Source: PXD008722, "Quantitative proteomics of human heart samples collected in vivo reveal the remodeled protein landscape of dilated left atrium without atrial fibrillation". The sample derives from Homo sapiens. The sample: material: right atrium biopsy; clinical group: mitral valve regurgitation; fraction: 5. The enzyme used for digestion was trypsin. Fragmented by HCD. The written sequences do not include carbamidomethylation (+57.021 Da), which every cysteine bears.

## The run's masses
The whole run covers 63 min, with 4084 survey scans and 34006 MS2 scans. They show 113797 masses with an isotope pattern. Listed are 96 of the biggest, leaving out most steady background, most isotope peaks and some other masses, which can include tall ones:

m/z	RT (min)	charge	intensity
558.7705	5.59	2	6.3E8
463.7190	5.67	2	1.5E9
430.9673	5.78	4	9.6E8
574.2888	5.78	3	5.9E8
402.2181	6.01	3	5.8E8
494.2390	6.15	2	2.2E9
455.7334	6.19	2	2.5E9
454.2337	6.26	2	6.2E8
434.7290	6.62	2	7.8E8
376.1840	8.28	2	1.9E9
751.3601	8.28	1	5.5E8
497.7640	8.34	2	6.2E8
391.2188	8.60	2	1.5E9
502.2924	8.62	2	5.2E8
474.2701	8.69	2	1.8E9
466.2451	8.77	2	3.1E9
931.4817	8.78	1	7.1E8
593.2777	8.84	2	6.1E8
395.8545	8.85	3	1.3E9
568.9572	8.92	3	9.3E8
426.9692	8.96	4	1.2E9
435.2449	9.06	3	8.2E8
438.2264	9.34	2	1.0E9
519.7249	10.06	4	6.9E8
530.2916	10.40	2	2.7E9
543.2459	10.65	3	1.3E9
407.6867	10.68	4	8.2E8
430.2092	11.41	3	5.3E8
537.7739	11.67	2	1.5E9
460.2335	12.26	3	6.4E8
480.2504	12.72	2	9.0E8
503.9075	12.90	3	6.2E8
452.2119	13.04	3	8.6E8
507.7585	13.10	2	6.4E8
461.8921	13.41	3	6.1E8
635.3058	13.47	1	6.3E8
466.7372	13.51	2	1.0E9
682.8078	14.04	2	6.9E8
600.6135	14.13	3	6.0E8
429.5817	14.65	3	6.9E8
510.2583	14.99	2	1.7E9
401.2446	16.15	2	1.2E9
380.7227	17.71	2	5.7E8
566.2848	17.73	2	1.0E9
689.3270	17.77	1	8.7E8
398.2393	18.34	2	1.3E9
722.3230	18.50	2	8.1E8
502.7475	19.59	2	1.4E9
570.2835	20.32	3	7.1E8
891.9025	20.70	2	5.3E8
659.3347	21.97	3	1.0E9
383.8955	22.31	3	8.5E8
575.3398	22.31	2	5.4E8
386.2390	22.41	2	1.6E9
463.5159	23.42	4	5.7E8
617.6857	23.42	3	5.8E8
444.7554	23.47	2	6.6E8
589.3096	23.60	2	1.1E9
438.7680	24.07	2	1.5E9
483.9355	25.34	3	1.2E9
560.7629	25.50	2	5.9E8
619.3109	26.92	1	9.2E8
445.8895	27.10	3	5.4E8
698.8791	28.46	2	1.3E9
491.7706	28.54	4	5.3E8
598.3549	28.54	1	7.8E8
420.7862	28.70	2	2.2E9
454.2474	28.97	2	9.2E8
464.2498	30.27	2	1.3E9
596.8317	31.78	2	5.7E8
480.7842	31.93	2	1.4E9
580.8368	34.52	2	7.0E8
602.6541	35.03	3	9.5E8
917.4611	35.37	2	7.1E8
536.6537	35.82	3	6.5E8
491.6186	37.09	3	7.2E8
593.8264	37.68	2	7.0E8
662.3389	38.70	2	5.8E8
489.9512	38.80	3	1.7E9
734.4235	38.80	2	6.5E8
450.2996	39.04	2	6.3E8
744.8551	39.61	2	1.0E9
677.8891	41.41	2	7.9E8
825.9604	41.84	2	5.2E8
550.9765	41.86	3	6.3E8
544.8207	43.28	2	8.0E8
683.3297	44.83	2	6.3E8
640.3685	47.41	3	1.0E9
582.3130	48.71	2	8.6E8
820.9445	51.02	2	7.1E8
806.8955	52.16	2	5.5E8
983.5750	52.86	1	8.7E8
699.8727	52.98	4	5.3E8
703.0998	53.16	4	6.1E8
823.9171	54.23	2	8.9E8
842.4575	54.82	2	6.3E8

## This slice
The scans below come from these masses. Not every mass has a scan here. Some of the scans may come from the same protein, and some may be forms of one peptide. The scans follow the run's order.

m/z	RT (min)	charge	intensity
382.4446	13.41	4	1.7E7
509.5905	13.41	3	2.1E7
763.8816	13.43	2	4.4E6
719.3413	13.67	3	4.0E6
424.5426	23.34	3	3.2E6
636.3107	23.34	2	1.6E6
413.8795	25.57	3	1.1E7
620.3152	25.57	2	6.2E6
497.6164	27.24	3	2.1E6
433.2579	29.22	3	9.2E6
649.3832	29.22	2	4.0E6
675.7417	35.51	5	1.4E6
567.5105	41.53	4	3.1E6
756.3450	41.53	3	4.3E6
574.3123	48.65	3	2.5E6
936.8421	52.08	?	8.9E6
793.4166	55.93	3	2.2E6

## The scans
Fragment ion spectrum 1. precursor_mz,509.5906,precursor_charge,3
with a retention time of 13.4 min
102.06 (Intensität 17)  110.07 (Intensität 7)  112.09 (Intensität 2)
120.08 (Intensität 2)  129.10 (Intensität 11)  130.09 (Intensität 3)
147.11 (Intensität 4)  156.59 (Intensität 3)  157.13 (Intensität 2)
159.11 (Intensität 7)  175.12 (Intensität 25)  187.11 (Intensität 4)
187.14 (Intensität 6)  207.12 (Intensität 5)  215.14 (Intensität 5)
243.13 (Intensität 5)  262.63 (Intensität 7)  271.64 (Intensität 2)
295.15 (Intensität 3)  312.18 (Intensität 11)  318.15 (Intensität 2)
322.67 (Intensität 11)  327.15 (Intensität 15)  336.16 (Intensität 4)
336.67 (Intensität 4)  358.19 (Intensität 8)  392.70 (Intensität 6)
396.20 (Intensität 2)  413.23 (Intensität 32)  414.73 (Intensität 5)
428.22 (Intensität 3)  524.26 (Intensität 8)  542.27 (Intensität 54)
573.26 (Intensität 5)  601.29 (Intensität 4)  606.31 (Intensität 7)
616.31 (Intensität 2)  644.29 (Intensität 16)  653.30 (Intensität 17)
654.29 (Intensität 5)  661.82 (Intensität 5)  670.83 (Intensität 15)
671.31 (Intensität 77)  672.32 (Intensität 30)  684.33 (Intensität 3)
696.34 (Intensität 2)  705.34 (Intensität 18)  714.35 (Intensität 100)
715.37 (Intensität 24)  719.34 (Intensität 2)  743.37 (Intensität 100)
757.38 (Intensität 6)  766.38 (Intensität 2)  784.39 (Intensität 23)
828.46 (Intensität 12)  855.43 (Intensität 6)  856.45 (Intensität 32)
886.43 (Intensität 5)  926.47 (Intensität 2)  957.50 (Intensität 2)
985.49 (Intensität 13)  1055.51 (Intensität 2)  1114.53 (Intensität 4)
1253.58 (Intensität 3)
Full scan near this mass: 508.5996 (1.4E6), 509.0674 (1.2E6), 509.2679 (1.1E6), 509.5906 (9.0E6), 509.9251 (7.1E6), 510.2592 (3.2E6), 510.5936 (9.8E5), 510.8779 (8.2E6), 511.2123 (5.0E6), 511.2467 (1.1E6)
Proposed peptides: {"VSEREAALEETHR": 0.99}
From: Dystrophin (DMD, P11532)
Fragment annotation: y(1) (175.12); y(2) (312.18); y(2)^2 (156.59); y(3) (413.23); y(3)^2 (207.12); y(4) (542.27); y(4)^2 (271.64); y(5) (671.31); y(5)^2 (336.16); y(6) (784.39); y(6)^2 (392.70); y(7) (855.43); y(7)^2 (428.22); y(8) (926.47); y(9) (1055.51); y(10)^2 (606.31); y(11)^2 (670.83); y(12)^2 (714.35); b(2) (187.11); b(5) (601.29); b(6)^2 (336.67); b(7) (743.37); b(8) (856.45); b(9) (985.49); b(10) (1114.53); y(2)-17 (295.15); y(3)-17 (396.20); y(4)-18 (524.26); y(4)-18^2 (262.63); y(5)-18 (653.30); y(5)-18^2 (327.15); y(6)-18 (766.38); y(11)-18^2 (661.82); y(12)-18^2 (705.34); a(2) (159.11); a(7) (715.37); a(8) (828.46); a(9) (957.50); int LE-28 (215.14); int LE (243.13); Imm-E (102.06); Imm-H (110.07); Imm-R-17 (112.09)

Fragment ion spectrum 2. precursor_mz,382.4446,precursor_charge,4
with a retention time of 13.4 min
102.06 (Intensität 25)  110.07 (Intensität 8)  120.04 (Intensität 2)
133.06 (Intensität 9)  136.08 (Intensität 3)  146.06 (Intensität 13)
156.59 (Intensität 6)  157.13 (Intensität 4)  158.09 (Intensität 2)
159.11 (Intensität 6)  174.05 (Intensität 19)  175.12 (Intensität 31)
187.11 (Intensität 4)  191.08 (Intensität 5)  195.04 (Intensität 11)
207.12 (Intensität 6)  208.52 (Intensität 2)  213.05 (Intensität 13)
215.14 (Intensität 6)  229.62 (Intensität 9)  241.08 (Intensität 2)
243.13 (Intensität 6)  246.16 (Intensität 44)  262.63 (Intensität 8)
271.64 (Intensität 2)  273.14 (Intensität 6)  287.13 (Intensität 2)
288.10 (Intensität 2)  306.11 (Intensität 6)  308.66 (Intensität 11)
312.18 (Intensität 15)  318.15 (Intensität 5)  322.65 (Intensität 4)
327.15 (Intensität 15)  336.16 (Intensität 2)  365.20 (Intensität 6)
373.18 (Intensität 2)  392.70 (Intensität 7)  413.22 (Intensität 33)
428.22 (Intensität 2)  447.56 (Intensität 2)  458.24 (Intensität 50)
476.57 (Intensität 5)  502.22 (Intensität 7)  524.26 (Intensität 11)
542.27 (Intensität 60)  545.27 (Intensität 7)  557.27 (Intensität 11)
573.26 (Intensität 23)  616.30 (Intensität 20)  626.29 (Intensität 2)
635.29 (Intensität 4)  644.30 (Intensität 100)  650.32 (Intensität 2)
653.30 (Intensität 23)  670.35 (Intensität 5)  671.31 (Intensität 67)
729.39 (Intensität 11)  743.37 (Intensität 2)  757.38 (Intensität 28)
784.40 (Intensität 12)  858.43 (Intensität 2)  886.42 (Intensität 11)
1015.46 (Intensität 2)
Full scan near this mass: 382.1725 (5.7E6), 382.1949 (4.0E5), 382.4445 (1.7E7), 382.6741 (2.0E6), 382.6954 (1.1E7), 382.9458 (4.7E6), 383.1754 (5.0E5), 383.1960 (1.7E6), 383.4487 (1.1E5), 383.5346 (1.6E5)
Same neutral mass as scan 1, at another charge and at about the same time. Shared peaks include that scan's y(3)^2, y(4), y(4)^2, y(5), y(5)^2, y(6), y(6)^2 and y(7)^2.
Proposed peptides: {"VSEREAALEETHR": 0.99}
From: Dystrophin (DMD, P11532)
Fragment annotation: y(1) (175.12); y(2) (312.18); y(2)^2 (156.59); y(3) (413.22); y(3)^2 (207.12); y(4) (542.27); y(4)^2 (271.64); y(5) (671.31); y(5)^2 (336.16); y(6) (784.40); y(6)^2 (392.70); y(7)^2 (428.22); y(11)^3 (447.56); y(12)^3 (476.57); b(2) (187.11); b(7) (743.37); y(1)-17 (158.09); y(4)-18 (524.26); y(4)-18^2 (262.63); y(5)-18 (653.30); y(5)-18^2 (327.15); a(2) (159.11); int SER (373.18); int SERE (502.22); Imm-E (102.06); Imm-H (110.07)

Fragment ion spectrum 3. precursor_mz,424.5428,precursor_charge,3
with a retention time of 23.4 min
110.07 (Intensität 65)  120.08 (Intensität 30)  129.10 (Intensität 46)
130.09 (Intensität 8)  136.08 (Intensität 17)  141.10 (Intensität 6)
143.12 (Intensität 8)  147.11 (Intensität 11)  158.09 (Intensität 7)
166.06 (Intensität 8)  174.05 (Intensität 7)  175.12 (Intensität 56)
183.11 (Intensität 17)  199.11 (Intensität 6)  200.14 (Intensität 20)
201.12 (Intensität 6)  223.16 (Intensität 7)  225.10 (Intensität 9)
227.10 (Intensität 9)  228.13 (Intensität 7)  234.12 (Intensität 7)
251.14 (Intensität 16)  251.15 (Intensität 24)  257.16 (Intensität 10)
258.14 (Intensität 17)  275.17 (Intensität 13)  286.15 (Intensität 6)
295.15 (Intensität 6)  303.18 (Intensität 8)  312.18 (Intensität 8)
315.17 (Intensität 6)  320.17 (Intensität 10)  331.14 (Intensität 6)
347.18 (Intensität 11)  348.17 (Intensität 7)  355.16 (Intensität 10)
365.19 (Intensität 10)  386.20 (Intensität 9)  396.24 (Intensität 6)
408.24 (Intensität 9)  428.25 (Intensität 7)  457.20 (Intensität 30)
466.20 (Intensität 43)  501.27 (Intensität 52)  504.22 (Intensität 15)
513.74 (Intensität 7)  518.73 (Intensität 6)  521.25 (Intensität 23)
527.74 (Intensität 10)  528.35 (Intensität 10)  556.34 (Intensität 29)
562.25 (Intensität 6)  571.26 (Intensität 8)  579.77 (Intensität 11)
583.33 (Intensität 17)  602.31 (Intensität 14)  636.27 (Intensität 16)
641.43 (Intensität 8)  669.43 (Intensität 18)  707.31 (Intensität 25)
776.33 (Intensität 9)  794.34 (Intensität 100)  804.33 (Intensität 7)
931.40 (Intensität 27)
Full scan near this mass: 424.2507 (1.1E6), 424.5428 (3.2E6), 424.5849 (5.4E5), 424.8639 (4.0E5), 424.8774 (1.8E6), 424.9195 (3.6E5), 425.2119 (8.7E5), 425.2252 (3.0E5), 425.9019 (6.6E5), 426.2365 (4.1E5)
Proposed peptides: {"LNLHSADW(+31.99)QR": 0.90}
From: Dystrophin (DMD, P11532)
Fragment annotation: y(1) (175.12); y(2) (303.18); y(3) (521.25); y(4) (636.27); y(5) (707.31); y(6) (794.34); y(7) (931.40); y(7)^2 (466.20); y(9)^2 (579.77); b(2) (228.13); y(1)-17 (158.09); y(2)-17 (286.15); y(3)-17 (504.22); y(6)-18 (776.33); y(7)-18^2 (457.20); y(8)-18^2 (513.74); y(9)-17^2 (571.26); a(2) (200.14); int LH-28 (223.16); int HS (225.10); int LH (251.15); int NLH (365.19); Imm-H (110.07)

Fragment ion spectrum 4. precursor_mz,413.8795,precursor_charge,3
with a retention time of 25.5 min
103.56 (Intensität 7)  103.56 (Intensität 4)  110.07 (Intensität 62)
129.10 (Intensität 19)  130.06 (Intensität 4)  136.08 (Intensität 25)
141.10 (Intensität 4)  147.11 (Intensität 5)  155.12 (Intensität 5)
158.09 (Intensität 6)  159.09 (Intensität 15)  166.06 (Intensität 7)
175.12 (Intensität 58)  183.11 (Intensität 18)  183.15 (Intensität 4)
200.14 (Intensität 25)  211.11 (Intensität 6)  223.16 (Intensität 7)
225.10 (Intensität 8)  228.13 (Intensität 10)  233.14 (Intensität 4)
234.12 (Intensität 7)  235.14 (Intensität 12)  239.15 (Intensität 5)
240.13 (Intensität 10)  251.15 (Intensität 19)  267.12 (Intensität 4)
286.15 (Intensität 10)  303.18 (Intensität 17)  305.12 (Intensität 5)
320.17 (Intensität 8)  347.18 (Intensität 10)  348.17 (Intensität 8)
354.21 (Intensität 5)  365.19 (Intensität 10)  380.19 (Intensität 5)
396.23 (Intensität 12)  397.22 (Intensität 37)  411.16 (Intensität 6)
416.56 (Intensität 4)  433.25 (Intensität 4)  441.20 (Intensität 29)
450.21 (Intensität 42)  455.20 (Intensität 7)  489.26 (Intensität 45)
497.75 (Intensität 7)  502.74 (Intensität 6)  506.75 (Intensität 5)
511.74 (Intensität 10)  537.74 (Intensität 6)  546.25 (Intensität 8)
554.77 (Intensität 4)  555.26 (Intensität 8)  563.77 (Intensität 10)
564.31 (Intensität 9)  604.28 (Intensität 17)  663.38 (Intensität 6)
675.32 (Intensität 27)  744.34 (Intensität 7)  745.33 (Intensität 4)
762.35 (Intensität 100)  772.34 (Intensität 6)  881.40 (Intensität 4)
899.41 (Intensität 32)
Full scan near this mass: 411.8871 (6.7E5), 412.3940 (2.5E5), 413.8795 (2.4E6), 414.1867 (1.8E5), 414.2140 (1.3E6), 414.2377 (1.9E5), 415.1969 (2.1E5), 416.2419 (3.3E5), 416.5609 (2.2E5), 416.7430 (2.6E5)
Compared with scan 3, the neutral mass is about 31.99 Da lighter. Recurring here: scan 3's b(2), y(1) and y(2). Shifted by that mass: that scan's y(3) to 489.26, y(4) to 604.28, y(5) to 675.32, y(6) to 762.35, y(7) to 899.41.
Proposed peptides: {"LNLHSADWQR": 0.99}
From: Dystrophin (DMD, P11532)
Fragment annotation: y(1) (175.12); y(2) (303.18); y(3) (489.26); y(4) (604.28); y(5) (675.32); y(6) (762.35); y(7) (899.41); y(7)^2 (450.21); y(8)^2 (506.75); y(9)^2 (563.77); b(2) (228.13); y(1)-17 (158.09); y(2)-17 (286.15); y(6)-18 (744.34); y(6)-17 (745.33); y(7)-18 (881.40); y(7)-18^2 (441.20); y(8)-18^2 (497.75); y(9)-18^2 (554.77); y(9)-17^2 (555.26); b(2)-17 (211.11); a(2) (200.14); int LH-28 (223.16); int HS (225.10); int LH (251.15); int NLH (365.19); int HSAD (411.16); Imm-H (110.07); Imm-W (159.09)

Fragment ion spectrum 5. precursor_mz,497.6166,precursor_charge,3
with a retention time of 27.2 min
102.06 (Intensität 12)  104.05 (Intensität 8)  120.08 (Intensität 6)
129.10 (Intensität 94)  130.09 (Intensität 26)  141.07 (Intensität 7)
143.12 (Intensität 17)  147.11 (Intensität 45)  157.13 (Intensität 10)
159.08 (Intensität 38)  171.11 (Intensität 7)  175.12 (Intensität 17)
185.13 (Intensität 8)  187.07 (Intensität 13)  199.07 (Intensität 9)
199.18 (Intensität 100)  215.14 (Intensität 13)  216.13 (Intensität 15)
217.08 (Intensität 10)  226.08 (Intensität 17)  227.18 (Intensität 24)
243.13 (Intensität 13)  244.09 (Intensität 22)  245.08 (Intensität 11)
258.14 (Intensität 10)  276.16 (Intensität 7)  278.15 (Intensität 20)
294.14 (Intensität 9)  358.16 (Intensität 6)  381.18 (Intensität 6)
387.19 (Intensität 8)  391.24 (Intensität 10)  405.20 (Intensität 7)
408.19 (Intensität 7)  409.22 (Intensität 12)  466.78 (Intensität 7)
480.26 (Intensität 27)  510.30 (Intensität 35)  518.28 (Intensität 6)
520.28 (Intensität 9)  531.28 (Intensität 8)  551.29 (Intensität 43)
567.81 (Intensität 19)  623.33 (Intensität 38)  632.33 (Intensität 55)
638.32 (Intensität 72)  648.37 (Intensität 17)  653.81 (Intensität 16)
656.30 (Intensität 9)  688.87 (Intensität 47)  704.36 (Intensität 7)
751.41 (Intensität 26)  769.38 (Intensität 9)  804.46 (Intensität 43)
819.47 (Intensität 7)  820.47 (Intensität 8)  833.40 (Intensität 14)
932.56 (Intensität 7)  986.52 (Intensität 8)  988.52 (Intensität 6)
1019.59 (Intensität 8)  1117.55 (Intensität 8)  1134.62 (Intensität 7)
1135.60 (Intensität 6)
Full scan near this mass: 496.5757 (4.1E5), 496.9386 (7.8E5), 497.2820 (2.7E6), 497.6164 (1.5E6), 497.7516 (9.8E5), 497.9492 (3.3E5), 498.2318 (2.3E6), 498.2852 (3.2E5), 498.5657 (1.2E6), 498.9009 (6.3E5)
Proposed peptides: {"LLEDSKGVKELMK picked at isotope +1": 0.99}
From: Dystrophin (DMD, P11532)
Fragment annotation: y(1) (147.11); y(2) (278.15); y(3) (391.24); y(4) (520.28); y(5) (648.37); y(7) (804.46); y(8) (932.56); y(8)^2 (466.78); y(9) (1019.59); y(9)^2 (510.30); y(10) (1134.62); y(10)^2 (567.81); y(11)^2 (632.33); y(12)^2 (688.87); b(2) (227.18); y(1)-18 (129.10); y(1)-17 (130.09); y(11)-18^2 (623.33); a(2) (199.18); int LE-28 (215.14); int SK (216.13); int ED-28 (217.08); int LE (243.13); int ED (245.08); int KE (258.14); int LED (358.16); Imm-E (102.06); Imm-M (104.05)

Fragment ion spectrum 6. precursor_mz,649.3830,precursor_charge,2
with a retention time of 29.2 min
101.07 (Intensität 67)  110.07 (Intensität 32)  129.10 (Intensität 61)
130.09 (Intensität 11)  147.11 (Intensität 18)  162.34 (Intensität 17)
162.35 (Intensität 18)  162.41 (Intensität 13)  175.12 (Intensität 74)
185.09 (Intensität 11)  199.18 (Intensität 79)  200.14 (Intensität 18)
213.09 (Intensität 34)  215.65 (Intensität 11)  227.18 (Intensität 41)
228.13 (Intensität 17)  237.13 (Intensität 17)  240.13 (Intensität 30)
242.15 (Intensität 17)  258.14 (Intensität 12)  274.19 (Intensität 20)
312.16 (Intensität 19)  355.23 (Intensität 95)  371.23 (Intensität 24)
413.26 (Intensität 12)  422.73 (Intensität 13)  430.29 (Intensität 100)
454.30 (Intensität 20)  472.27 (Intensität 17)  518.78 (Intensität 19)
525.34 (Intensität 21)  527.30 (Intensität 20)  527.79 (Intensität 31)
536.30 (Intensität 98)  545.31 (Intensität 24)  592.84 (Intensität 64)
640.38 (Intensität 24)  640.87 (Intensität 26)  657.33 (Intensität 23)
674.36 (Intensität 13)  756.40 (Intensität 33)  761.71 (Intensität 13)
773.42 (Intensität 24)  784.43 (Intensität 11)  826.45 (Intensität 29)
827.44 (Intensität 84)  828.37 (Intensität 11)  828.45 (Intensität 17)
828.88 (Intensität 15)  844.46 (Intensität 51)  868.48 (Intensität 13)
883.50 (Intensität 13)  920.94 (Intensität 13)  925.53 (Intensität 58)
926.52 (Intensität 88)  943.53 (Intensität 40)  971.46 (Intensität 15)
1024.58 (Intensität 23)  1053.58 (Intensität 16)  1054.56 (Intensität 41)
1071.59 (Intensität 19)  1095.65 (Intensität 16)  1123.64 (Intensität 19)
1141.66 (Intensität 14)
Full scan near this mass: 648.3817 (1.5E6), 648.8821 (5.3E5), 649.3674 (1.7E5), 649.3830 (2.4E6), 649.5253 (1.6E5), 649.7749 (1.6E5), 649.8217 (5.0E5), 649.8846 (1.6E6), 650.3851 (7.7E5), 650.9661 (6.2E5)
Proposed peptides: {"LLQVAVEDRVR": 0.99}
From: Dystrophin (DMD, P11532)
Fragment annotation: y(1) (175.12); y(2) (274.19); y(3) (430.29); y(4) (545.31); y(5) (674.36); y(6) (773.42); y(7) (844.46); y(7)^2 (422.73); y(8) (943.53); y(8)^2 (472.27); y(9) (1071.59); y(9)^2 (536.30); y(10)^2 (592.84); b(2) (227.18); b(3) (355.23); b(4) (454.30); b(5) (525.34); b(8) (868.48); b(9) (1024.58); b(10) (1123.64); y(3)-17 (413.26); y(5)-17 (657.33); y(6)-17 (756.40); y(7)-18 (826.45); y(7)-17 (827.44); y(8)-18 (925.53); y(9)-18 (1053.58); y(9)-17 (1054.56); y(9)-17^2 (527.79); a(2) (199.18); a(10) (1095.65); p-18^2 (640.38); p-17^2 (640.87); int QV-28 (200.14); int QV (228.13); int LQ (242.15); Imm-Q (101.07)

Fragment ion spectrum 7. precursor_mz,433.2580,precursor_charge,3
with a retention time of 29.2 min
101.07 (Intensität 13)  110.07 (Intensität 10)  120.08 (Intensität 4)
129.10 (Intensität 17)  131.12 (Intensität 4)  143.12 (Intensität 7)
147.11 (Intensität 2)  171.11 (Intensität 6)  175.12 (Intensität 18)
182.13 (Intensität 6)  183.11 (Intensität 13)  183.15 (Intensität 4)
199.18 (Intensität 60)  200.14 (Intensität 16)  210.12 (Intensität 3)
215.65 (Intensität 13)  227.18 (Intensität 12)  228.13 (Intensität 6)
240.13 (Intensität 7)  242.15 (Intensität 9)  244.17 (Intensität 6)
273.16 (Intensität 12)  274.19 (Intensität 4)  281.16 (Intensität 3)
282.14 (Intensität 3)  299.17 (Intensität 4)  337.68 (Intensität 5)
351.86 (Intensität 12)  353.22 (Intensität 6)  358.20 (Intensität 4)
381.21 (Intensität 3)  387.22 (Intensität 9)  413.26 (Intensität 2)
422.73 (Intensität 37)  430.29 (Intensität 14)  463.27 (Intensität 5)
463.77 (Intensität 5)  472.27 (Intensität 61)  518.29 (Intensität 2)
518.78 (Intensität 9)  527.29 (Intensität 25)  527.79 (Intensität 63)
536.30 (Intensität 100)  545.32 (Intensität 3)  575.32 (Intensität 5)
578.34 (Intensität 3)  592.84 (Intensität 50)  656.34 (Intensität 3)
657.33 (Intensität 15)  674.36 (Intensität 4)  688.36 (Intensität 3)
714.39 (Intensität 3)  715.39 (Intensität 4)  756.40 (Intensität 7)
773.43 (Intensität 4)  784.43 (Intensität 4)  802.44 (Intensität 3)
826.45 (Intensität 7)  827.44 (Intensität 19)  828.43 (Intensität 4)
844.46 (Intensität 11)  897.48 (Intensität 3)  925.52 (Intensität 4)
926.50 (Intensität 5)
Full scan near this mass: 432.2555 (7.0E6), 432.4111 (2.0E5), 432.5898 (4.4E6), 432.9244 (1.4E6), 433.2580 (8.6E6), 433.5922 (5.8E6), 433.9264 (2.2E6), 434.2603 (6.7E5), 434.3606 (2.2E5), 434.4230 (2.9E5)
Same neutral mass as scan 6, in a different charge state and at about the same time. Shared peaks include that scan's y(4), y(5), y(6), y(7), y(7)^2, y(8)^2, y(9)^2 and y(10)^2.
Proposed peptides: {"LLQVAVEDRVR": 0.99}
From: Dystrophin (DMD, P11532)
Fragment annotation: y(1) (175.12); y(2) (274.19); y(3) (430.29); y(3)^2 (215.65); y(4) (545.32); y(4)^2 (273.16); y(5) (674.36); y(5)^2 (337.68); y(6) (773.43); y(6)^2 (387.22); y(7) (844.46); y(7)^2 (422.73); y(8)^2 (472.27); y(9)^2 (536.30); y(10)^2 (592.84); b(2) (227.18); y(3)-17 (413.26); y(5)-18 (656.34); y(5)-17 (657.33); y(6)-17 (756.40); y(7)-18 (826.45); y(7)-17 (827.44); y(8)-18 (925.52); y(8)-17 (926.50); y(9)-18^2 (527.29); y(9)-17^2 (527.79); a(2) (199.18); int VA-28 (143.12); int VA (171.11); int QV-28 (200.14); int QV (228.13); int LQ (242.15); int QVA (299.17); Imm-Q (101.07)

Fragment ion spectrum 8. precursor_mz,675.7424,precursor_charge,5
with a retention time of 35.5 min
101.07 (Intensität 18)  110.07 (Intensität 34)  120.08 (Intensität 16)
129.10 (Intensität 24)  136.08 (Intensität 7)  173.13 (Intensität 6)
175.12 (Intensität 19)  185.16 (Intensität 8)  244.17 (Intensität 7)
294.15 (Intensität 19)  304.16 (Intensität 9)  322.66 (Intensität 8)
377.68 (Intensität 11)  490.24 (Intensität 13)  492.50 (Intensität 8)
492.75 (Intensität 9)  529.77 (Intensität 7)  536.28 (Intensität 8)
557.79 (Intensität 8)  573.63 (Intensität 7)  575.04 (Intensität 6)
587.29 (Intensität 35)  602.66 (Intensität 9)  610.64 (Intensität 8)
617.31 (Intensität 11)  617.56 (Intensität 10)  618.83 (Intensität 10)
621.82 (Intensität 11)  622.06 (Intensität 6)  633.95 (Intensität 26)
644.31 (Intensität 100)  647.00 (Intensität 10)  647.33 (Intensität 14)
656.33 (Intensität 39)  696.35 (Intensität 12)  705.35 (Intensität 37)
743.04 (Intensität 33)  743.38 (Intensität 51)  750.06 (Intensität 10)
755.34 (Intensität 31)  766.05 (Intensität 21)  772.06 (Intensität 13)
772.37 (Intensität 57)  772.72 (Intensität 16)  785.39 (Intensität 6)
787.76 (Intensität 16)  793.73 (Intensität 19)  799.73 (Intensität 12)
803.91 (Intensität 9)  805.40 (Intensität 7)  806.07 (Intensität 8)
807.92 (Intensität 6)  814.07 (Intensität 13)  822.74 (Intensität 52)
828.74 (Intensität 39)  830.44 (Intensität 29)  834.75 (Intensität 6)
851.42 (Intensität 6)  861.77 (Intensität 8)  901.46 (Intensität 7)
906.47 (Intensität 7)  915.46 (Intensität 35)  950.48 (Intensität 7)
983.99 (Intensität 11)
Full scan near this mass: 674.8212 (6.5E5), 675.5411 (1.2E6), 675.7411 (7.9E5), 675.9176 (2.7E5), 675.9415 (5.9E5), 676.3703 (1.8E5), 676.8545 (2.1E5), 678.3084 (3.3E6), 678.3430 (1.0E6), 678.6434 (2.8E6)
Proposed peptides: {"VRQLHEAHRDFGPASQHFLSTSVQGPWER picked at isotope +2": 0.99}
From: Dystrophin (DMD, P11532)
Fragment annotation: y(1) (175.12); y(2) (304.16); y(3) (490.24); y(4) (587.29); y(4)^2 (294.15); y(5) (644.31); y(5)^2 (322.66); y(6) (772.37); b(10)^2 (621.82); b(14)^2 (807.92); b(16)^2 (915.46); b(16)^3 (610.64); b(17)^2 (983.99); b(17)^3 (656.33); b(18)^3 (705.35); b(19)^3 (743.04); b(20)^3 (772.06); b(22)^3 (834.75); y(6)-17 (755.34); y(6)-18^2 (377.68); b(2)-17^2 (120.08); Imm-Q (101.07); Imm-H (110.07); b(19)^3 iso1 (743.38)

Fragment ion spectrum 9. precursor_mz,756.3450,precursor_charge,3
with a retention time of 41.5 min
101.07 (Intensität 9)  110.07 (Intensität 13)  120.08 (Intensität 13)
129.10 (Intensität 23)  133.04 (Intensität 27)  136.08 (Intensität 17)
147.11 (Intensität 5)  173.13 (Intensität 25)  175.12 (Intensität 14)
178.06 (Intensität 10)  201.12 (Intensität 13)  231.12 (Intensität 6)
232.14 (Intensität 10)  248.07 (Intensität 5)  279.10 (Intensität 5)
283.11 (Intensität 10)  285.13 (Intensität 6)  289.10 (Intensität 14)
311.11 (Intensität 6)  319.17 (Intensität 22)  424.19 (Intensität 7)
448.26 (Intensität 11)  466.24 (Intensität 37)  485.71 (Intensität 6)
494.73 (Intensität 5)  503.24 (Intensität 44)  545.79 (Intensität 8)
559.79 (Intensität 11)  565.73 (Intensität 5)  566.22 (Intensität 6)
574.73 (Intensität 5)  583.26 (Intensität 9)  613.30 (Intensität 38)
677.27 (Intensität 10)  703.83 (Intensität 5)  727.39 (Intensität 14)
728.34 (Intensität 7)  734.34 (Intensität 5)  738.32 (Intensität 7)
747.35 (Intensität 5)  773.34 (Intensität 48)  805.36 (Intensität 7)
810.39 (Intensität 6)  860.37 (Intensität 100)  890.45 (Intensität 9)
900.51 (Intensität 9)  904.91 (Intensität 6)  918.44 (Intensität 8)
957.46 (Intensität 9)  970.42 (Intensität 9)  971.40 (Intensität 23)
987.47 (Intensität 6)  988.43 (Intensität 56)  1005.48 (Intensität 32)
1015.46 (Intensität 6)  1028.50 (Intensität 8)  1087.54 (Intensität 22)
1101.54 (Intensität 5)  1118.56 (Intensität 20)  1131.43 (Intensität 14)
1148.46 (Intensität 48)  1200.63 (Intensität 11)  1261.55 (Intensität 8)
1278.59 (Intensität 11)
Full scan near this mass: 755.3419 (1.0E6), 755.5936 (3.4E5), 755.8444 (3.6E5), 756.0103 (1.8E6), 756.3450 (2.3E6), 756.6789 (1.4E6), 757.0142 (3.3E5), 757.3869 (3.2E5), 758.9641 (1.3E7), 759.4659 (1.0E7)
Proposed peptides: {"SLKHFNYDICQSCFFSGR picked at isotope +1": 0.99}
From: Dystrophin (DMD, P11532)
Fragment annotation: y(1) (175.12); y(2) (232.14); y(3) (319.17); y(4) (466.24); y(5) (613.30); y(6) (773.34); y(7) (860.37); y(8) (988.43); y(9) (1148.46); y(9)^2 (574.73); y(10) (1261.55); b(2) (201.12); b(6) (727.39); b(7) (890.45); b(8) (1005.48); b(8)^2 (503.24); b(9) (1118.56); b(9)^2 (559.79); b(10) (1278.59); b(11)^2 (703.83); b(12)^2 (747.35); y(8)-18 (970.42); y(8)-17 (971.40); y(8)-18^2 (485.71); y(9)-17 (1131.43); y(9)-18^2 (565.73); y(9)-17^2 (566.22); b(4)-18 (448.26); b(8)-18 (987.47); b(8)-17^2 (494.73); b(9)-17 (1101.54); a(2) (173.13); int SC (248.07); int YD (279.10); int HF (285.13); int CQ (289.10); Imm-Q (101.07); Imm-H (110.07); Imm-F (120.08); Imm-C(cam) (133.04); Imm-Y (136.08)

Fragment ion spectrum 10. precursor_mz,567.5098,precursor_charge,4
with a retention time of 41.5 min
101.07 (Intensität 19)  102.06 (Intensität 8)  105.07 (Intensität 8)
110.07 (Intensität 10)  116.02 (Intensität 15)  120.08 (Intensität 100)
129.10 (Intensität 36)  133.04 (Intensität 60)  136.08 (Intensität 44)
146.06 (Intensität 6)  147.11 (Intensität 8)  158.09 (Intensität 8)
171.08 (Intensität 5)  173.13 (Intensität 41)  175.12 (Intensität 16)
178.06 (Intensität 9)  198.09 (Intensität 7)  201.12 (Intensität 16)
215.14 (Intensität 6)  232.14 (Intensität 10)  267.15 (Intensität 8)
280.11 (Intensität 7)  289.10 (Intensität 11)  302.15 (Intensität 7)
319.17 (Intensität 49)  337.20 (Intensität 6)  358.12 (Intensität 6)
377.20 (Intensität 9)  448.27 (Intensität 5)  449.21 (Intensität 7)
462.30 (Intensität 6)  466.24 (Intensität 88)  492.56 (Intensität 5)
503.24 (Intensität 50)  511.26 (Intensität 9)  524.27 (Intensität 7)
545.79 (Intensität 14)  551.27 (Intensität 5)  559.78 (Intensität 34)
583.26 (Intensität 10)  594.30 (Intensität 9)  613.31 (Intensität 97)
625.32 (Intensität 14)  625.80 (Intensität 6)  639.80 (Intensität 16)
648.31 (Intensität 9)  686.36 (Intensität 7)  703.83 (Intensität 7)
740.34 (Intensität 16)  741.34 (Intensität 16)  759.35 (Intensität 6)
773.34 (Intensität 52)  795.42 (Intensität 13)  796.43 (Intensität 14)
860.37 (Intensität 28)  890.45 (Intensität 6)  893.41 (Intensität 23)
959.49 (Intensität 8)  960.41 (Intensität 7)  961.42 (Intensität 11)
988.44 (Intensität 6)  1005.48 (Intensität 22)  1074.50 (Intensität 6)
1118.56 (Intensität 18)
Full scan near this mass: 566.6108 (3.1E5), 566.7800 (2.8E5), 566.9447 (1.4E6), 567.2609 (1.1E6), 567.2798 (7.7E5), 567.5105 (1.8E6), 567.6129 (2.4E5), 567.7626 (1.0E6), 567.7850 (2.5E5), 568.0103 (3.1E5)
Proposed peptides: {"SLKHFNYDICQSCFFSGR picked at isotope +1": 0.99}
From: Dystrophin (DMD, P11532)
Fragment annotation: y(1) (175.12); y(2) (232.14); y(3) (319.17); y(4) (466.24); y(5) (613.31); y(6) (773.34); y(7) (860.37); b(2) (201.12); b(7) (890.45); b(8) (1005.48); b(8)^2 (503.24); b(9) (1118.56); b(9)^2 (559.78); b(10)^2 (639.80); b(11)^2 (703.83); y(1)-17 (158.09); y(3)-17 (302.15); y(4)-17 (449.21); y(15)-18^2 (960.41); b(4)-18 (448.27); b(9)-17^2 (551.27); a(2) (173.13); int CQ (289.10); Imm-Q (101.07); Imm-H (110.07); Imm-F (120.08); Imm-C(cam) (133.04); Imm-Y (136.08)

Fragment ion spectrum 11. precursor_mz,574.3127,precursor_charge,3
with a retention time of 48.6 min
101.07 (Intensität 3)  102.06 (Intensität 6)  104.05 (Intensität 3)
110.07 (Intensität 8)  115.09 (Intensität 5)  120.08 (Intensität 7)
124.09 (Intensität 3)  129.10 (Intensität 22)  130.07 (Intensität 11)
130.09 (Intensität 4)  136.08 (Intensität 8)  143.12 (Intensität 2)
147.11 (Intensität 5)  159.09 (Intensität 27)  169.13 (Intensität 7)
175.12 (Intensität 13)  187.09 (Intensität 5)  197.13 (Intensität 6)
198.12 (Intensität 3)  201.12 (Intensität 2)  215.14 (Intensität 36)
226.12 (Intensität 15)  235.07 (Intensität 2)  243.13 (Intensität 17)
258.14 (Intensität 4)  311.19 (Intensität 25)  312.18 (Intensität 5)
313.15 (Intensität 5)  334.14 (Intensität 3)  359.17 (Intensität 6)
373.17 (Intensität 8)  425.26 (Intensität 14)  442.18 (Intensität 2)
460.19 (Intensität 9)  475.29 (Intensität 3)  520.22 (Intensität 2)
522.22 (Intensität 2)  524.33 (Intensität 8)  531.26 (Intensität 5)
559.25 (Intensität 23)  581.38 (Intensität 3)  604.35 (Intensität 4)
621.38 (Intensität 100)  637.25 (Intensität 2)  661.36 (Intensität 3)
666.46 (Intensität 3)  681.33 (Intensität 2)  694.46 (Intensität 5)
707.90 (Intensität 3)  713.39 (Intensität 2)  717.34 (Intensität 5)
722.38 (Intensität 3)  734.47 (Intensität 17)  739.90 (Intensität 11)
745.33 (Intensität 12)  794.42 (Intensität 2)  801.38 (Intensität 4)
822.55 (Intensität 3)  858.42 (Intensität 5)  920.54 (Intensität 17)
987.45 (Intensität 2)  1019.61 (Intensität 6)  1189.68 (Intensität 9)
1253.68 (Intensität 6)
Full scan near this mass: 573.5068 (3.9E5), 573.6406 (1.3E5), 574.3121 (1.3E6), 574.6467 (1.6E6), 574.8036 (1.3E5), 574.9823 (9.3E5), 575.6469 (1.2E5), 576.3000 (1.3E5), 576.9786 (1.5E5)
Proposed peptides: {"LEPQSM(+15.99)VWLPVLHR": 0.99}
From: Dystrophin (DMD, P11532) (or a close relative)
Fragment annotation: y(1) (175.12); y(2) (312.18); y(3) (425.26); y(4) (524.33); y(5) (621.38); y(5)^2 (311.19); y(6) (734.47); y(7) (920.54); y(8) (1019.61); y(10) (1253.68); y(12)^2 (739.90); b(2) (243.13); b(7) (801.38); b(8) (987.45); y(5)-17 (604.35); y(10)-64 (1189.68); y(12)-64^2 (707.90); a(2) (215.14); int PV-28 (169.13); int PV (197.13); int PQ-28 (198.12); int PQ (226.12); int SM(+15.99) (235.07); int PQS (313.15); int SM(+15.99)V (334.14); int PQSM(+15.99) (460.19); int SM(+15.99)VW (520.22); int PQSM(+15.99)V (559.25); int PQSM(+15.99)VW (745.33); Imm-Q (101.07); Imm-E (102.06); Imm-M (104.05); Imm-H (110.07); Imm-W (159.09)

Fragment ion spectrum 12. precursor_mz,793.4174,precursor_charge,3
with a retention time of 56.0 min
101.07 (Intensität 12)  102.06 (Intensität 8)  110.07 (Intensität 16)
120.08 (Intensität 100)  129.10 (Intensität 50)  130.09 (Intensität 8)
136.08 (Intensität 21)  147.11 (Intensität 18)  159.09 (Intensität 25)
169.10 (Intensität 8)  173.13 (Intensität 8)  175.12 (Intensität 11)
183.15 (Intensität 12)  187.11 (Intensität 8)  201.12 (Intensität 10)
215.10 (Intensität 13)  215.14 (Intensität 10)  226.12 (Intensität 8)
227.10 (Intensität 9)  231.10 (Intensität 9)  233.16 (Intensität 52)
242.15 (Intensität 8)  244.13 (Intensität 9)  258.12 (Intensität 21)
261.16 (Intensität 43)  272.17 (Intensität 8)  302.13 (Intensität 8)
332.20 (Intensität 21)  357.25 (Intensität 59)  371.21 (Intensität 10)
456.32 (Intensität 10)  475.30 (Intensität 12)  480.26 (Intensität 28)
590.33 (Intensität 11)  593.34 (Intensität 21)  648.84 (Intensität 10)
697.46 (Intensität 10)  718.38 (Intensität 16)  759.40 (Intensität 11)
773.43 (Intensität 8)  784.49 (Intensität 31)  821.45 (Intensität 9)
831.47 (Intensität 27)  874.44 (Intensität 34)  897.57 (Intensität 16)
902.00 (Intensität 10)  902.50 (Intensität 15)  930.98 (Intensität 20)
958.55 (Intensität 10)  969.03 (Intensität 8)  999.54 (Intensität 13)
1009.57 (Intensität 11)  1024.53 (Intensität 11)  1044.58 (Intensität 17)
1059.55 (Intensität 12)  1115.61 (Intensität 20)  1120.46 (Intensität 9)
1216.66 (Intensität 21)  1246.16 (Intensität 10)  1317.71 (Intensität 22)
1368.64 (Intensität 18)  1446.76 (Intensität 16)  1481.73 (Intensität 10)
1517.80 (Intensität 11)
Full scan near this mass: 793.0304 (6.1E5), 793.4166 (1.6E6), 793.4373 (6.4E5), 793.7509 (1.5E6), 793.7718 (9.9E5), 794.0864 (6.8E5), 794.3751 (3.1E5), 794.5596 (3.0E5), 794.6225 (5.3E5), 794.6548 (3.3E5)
Proposed peptides: {"FLAWLTEAETTANVLQDATRK": 0.99}
From: Dystrophin (DMD, P11532)
Fragment annotation: y(1) (147.11); y(4) (475.30); y(5) (590.33); y(6) (718.38); y(7) (831.47); y(9) (1044.58); y(10) (1115.61); y(11) (1216.66); y(12) (1317.71); y(13) (1446.76); y(14) (1517.80); y(14)^2 (759.40); y(16)^2 (874.44); y(17)^2 (930.98); y(19)^2 (1059.55); b(2) (261.16); b(3) (332.20); y(1)-18 (129.10); y(1)-17 (130.09); a(2) (233.16); int LT (215.14); int TE (231.10); int LQ (242.15); int AW (258.12); int TEA (302.13); int LAW (371.21); Imm-Q (101.07); Imm-E (102.06); Imm-F (120.08); Imm-W (159.09)

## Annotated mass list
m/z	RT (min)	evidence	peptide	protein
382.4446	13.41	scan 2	VSEREAALEETHR	DMD
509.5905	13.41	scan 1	VSEREAALEETHR	DMD
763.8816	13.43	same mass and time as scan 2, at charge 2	VSEREAALEETHR	DMD
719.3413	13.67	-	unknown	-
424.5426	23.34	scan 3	LNLHSADW(+31.99)QR	DMD
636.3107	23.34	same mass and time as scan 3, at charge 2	LNLHSADW(+31.99)QR	DMD
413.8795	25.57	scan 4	LNLHSADWQR	DMD
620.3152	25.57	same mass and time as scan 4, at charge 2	LNLHSADWQR	DMD
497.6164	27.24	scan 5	LLEDSKGVKELMK picked at isotope +1	DMD
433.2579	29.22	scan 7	LLQVAVEDRVR	DMD
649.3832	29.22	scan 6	LLQVAVEDRVR	DMD
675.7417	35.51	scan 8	VRQLHEAHRDFGPASQHFLSTSVQGPWER picked at isotope +2	DMD
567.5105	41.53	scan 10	SLKHFNYDICQSCFFSGR picked at isotope +1	DMD
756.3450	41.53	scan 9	SLKHFNYDICQSCFFSGR picked at isotope +1	DMD
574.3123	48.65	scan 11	LEPQSM(+15.99)VWLPVLHR	DMD (or a close relative)
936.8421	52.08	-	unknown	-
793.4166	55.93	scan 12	FLAWLTEAETTANVLQDATRK	DMD

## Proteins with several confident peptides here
- Scans 1, 2, 3, 4, 5, 6, 7, 8, 9, 10, 11 and 12: 8 peptides of Dystrophin (DMD, P11532). These scans cover residues 2677-2689, 2701-2721, 2724-2736, 2918-2927, 3026-3063, 3287-3300 and 3328-3345 of its 3685 residues. 1 of the peptides could also come from a close relative.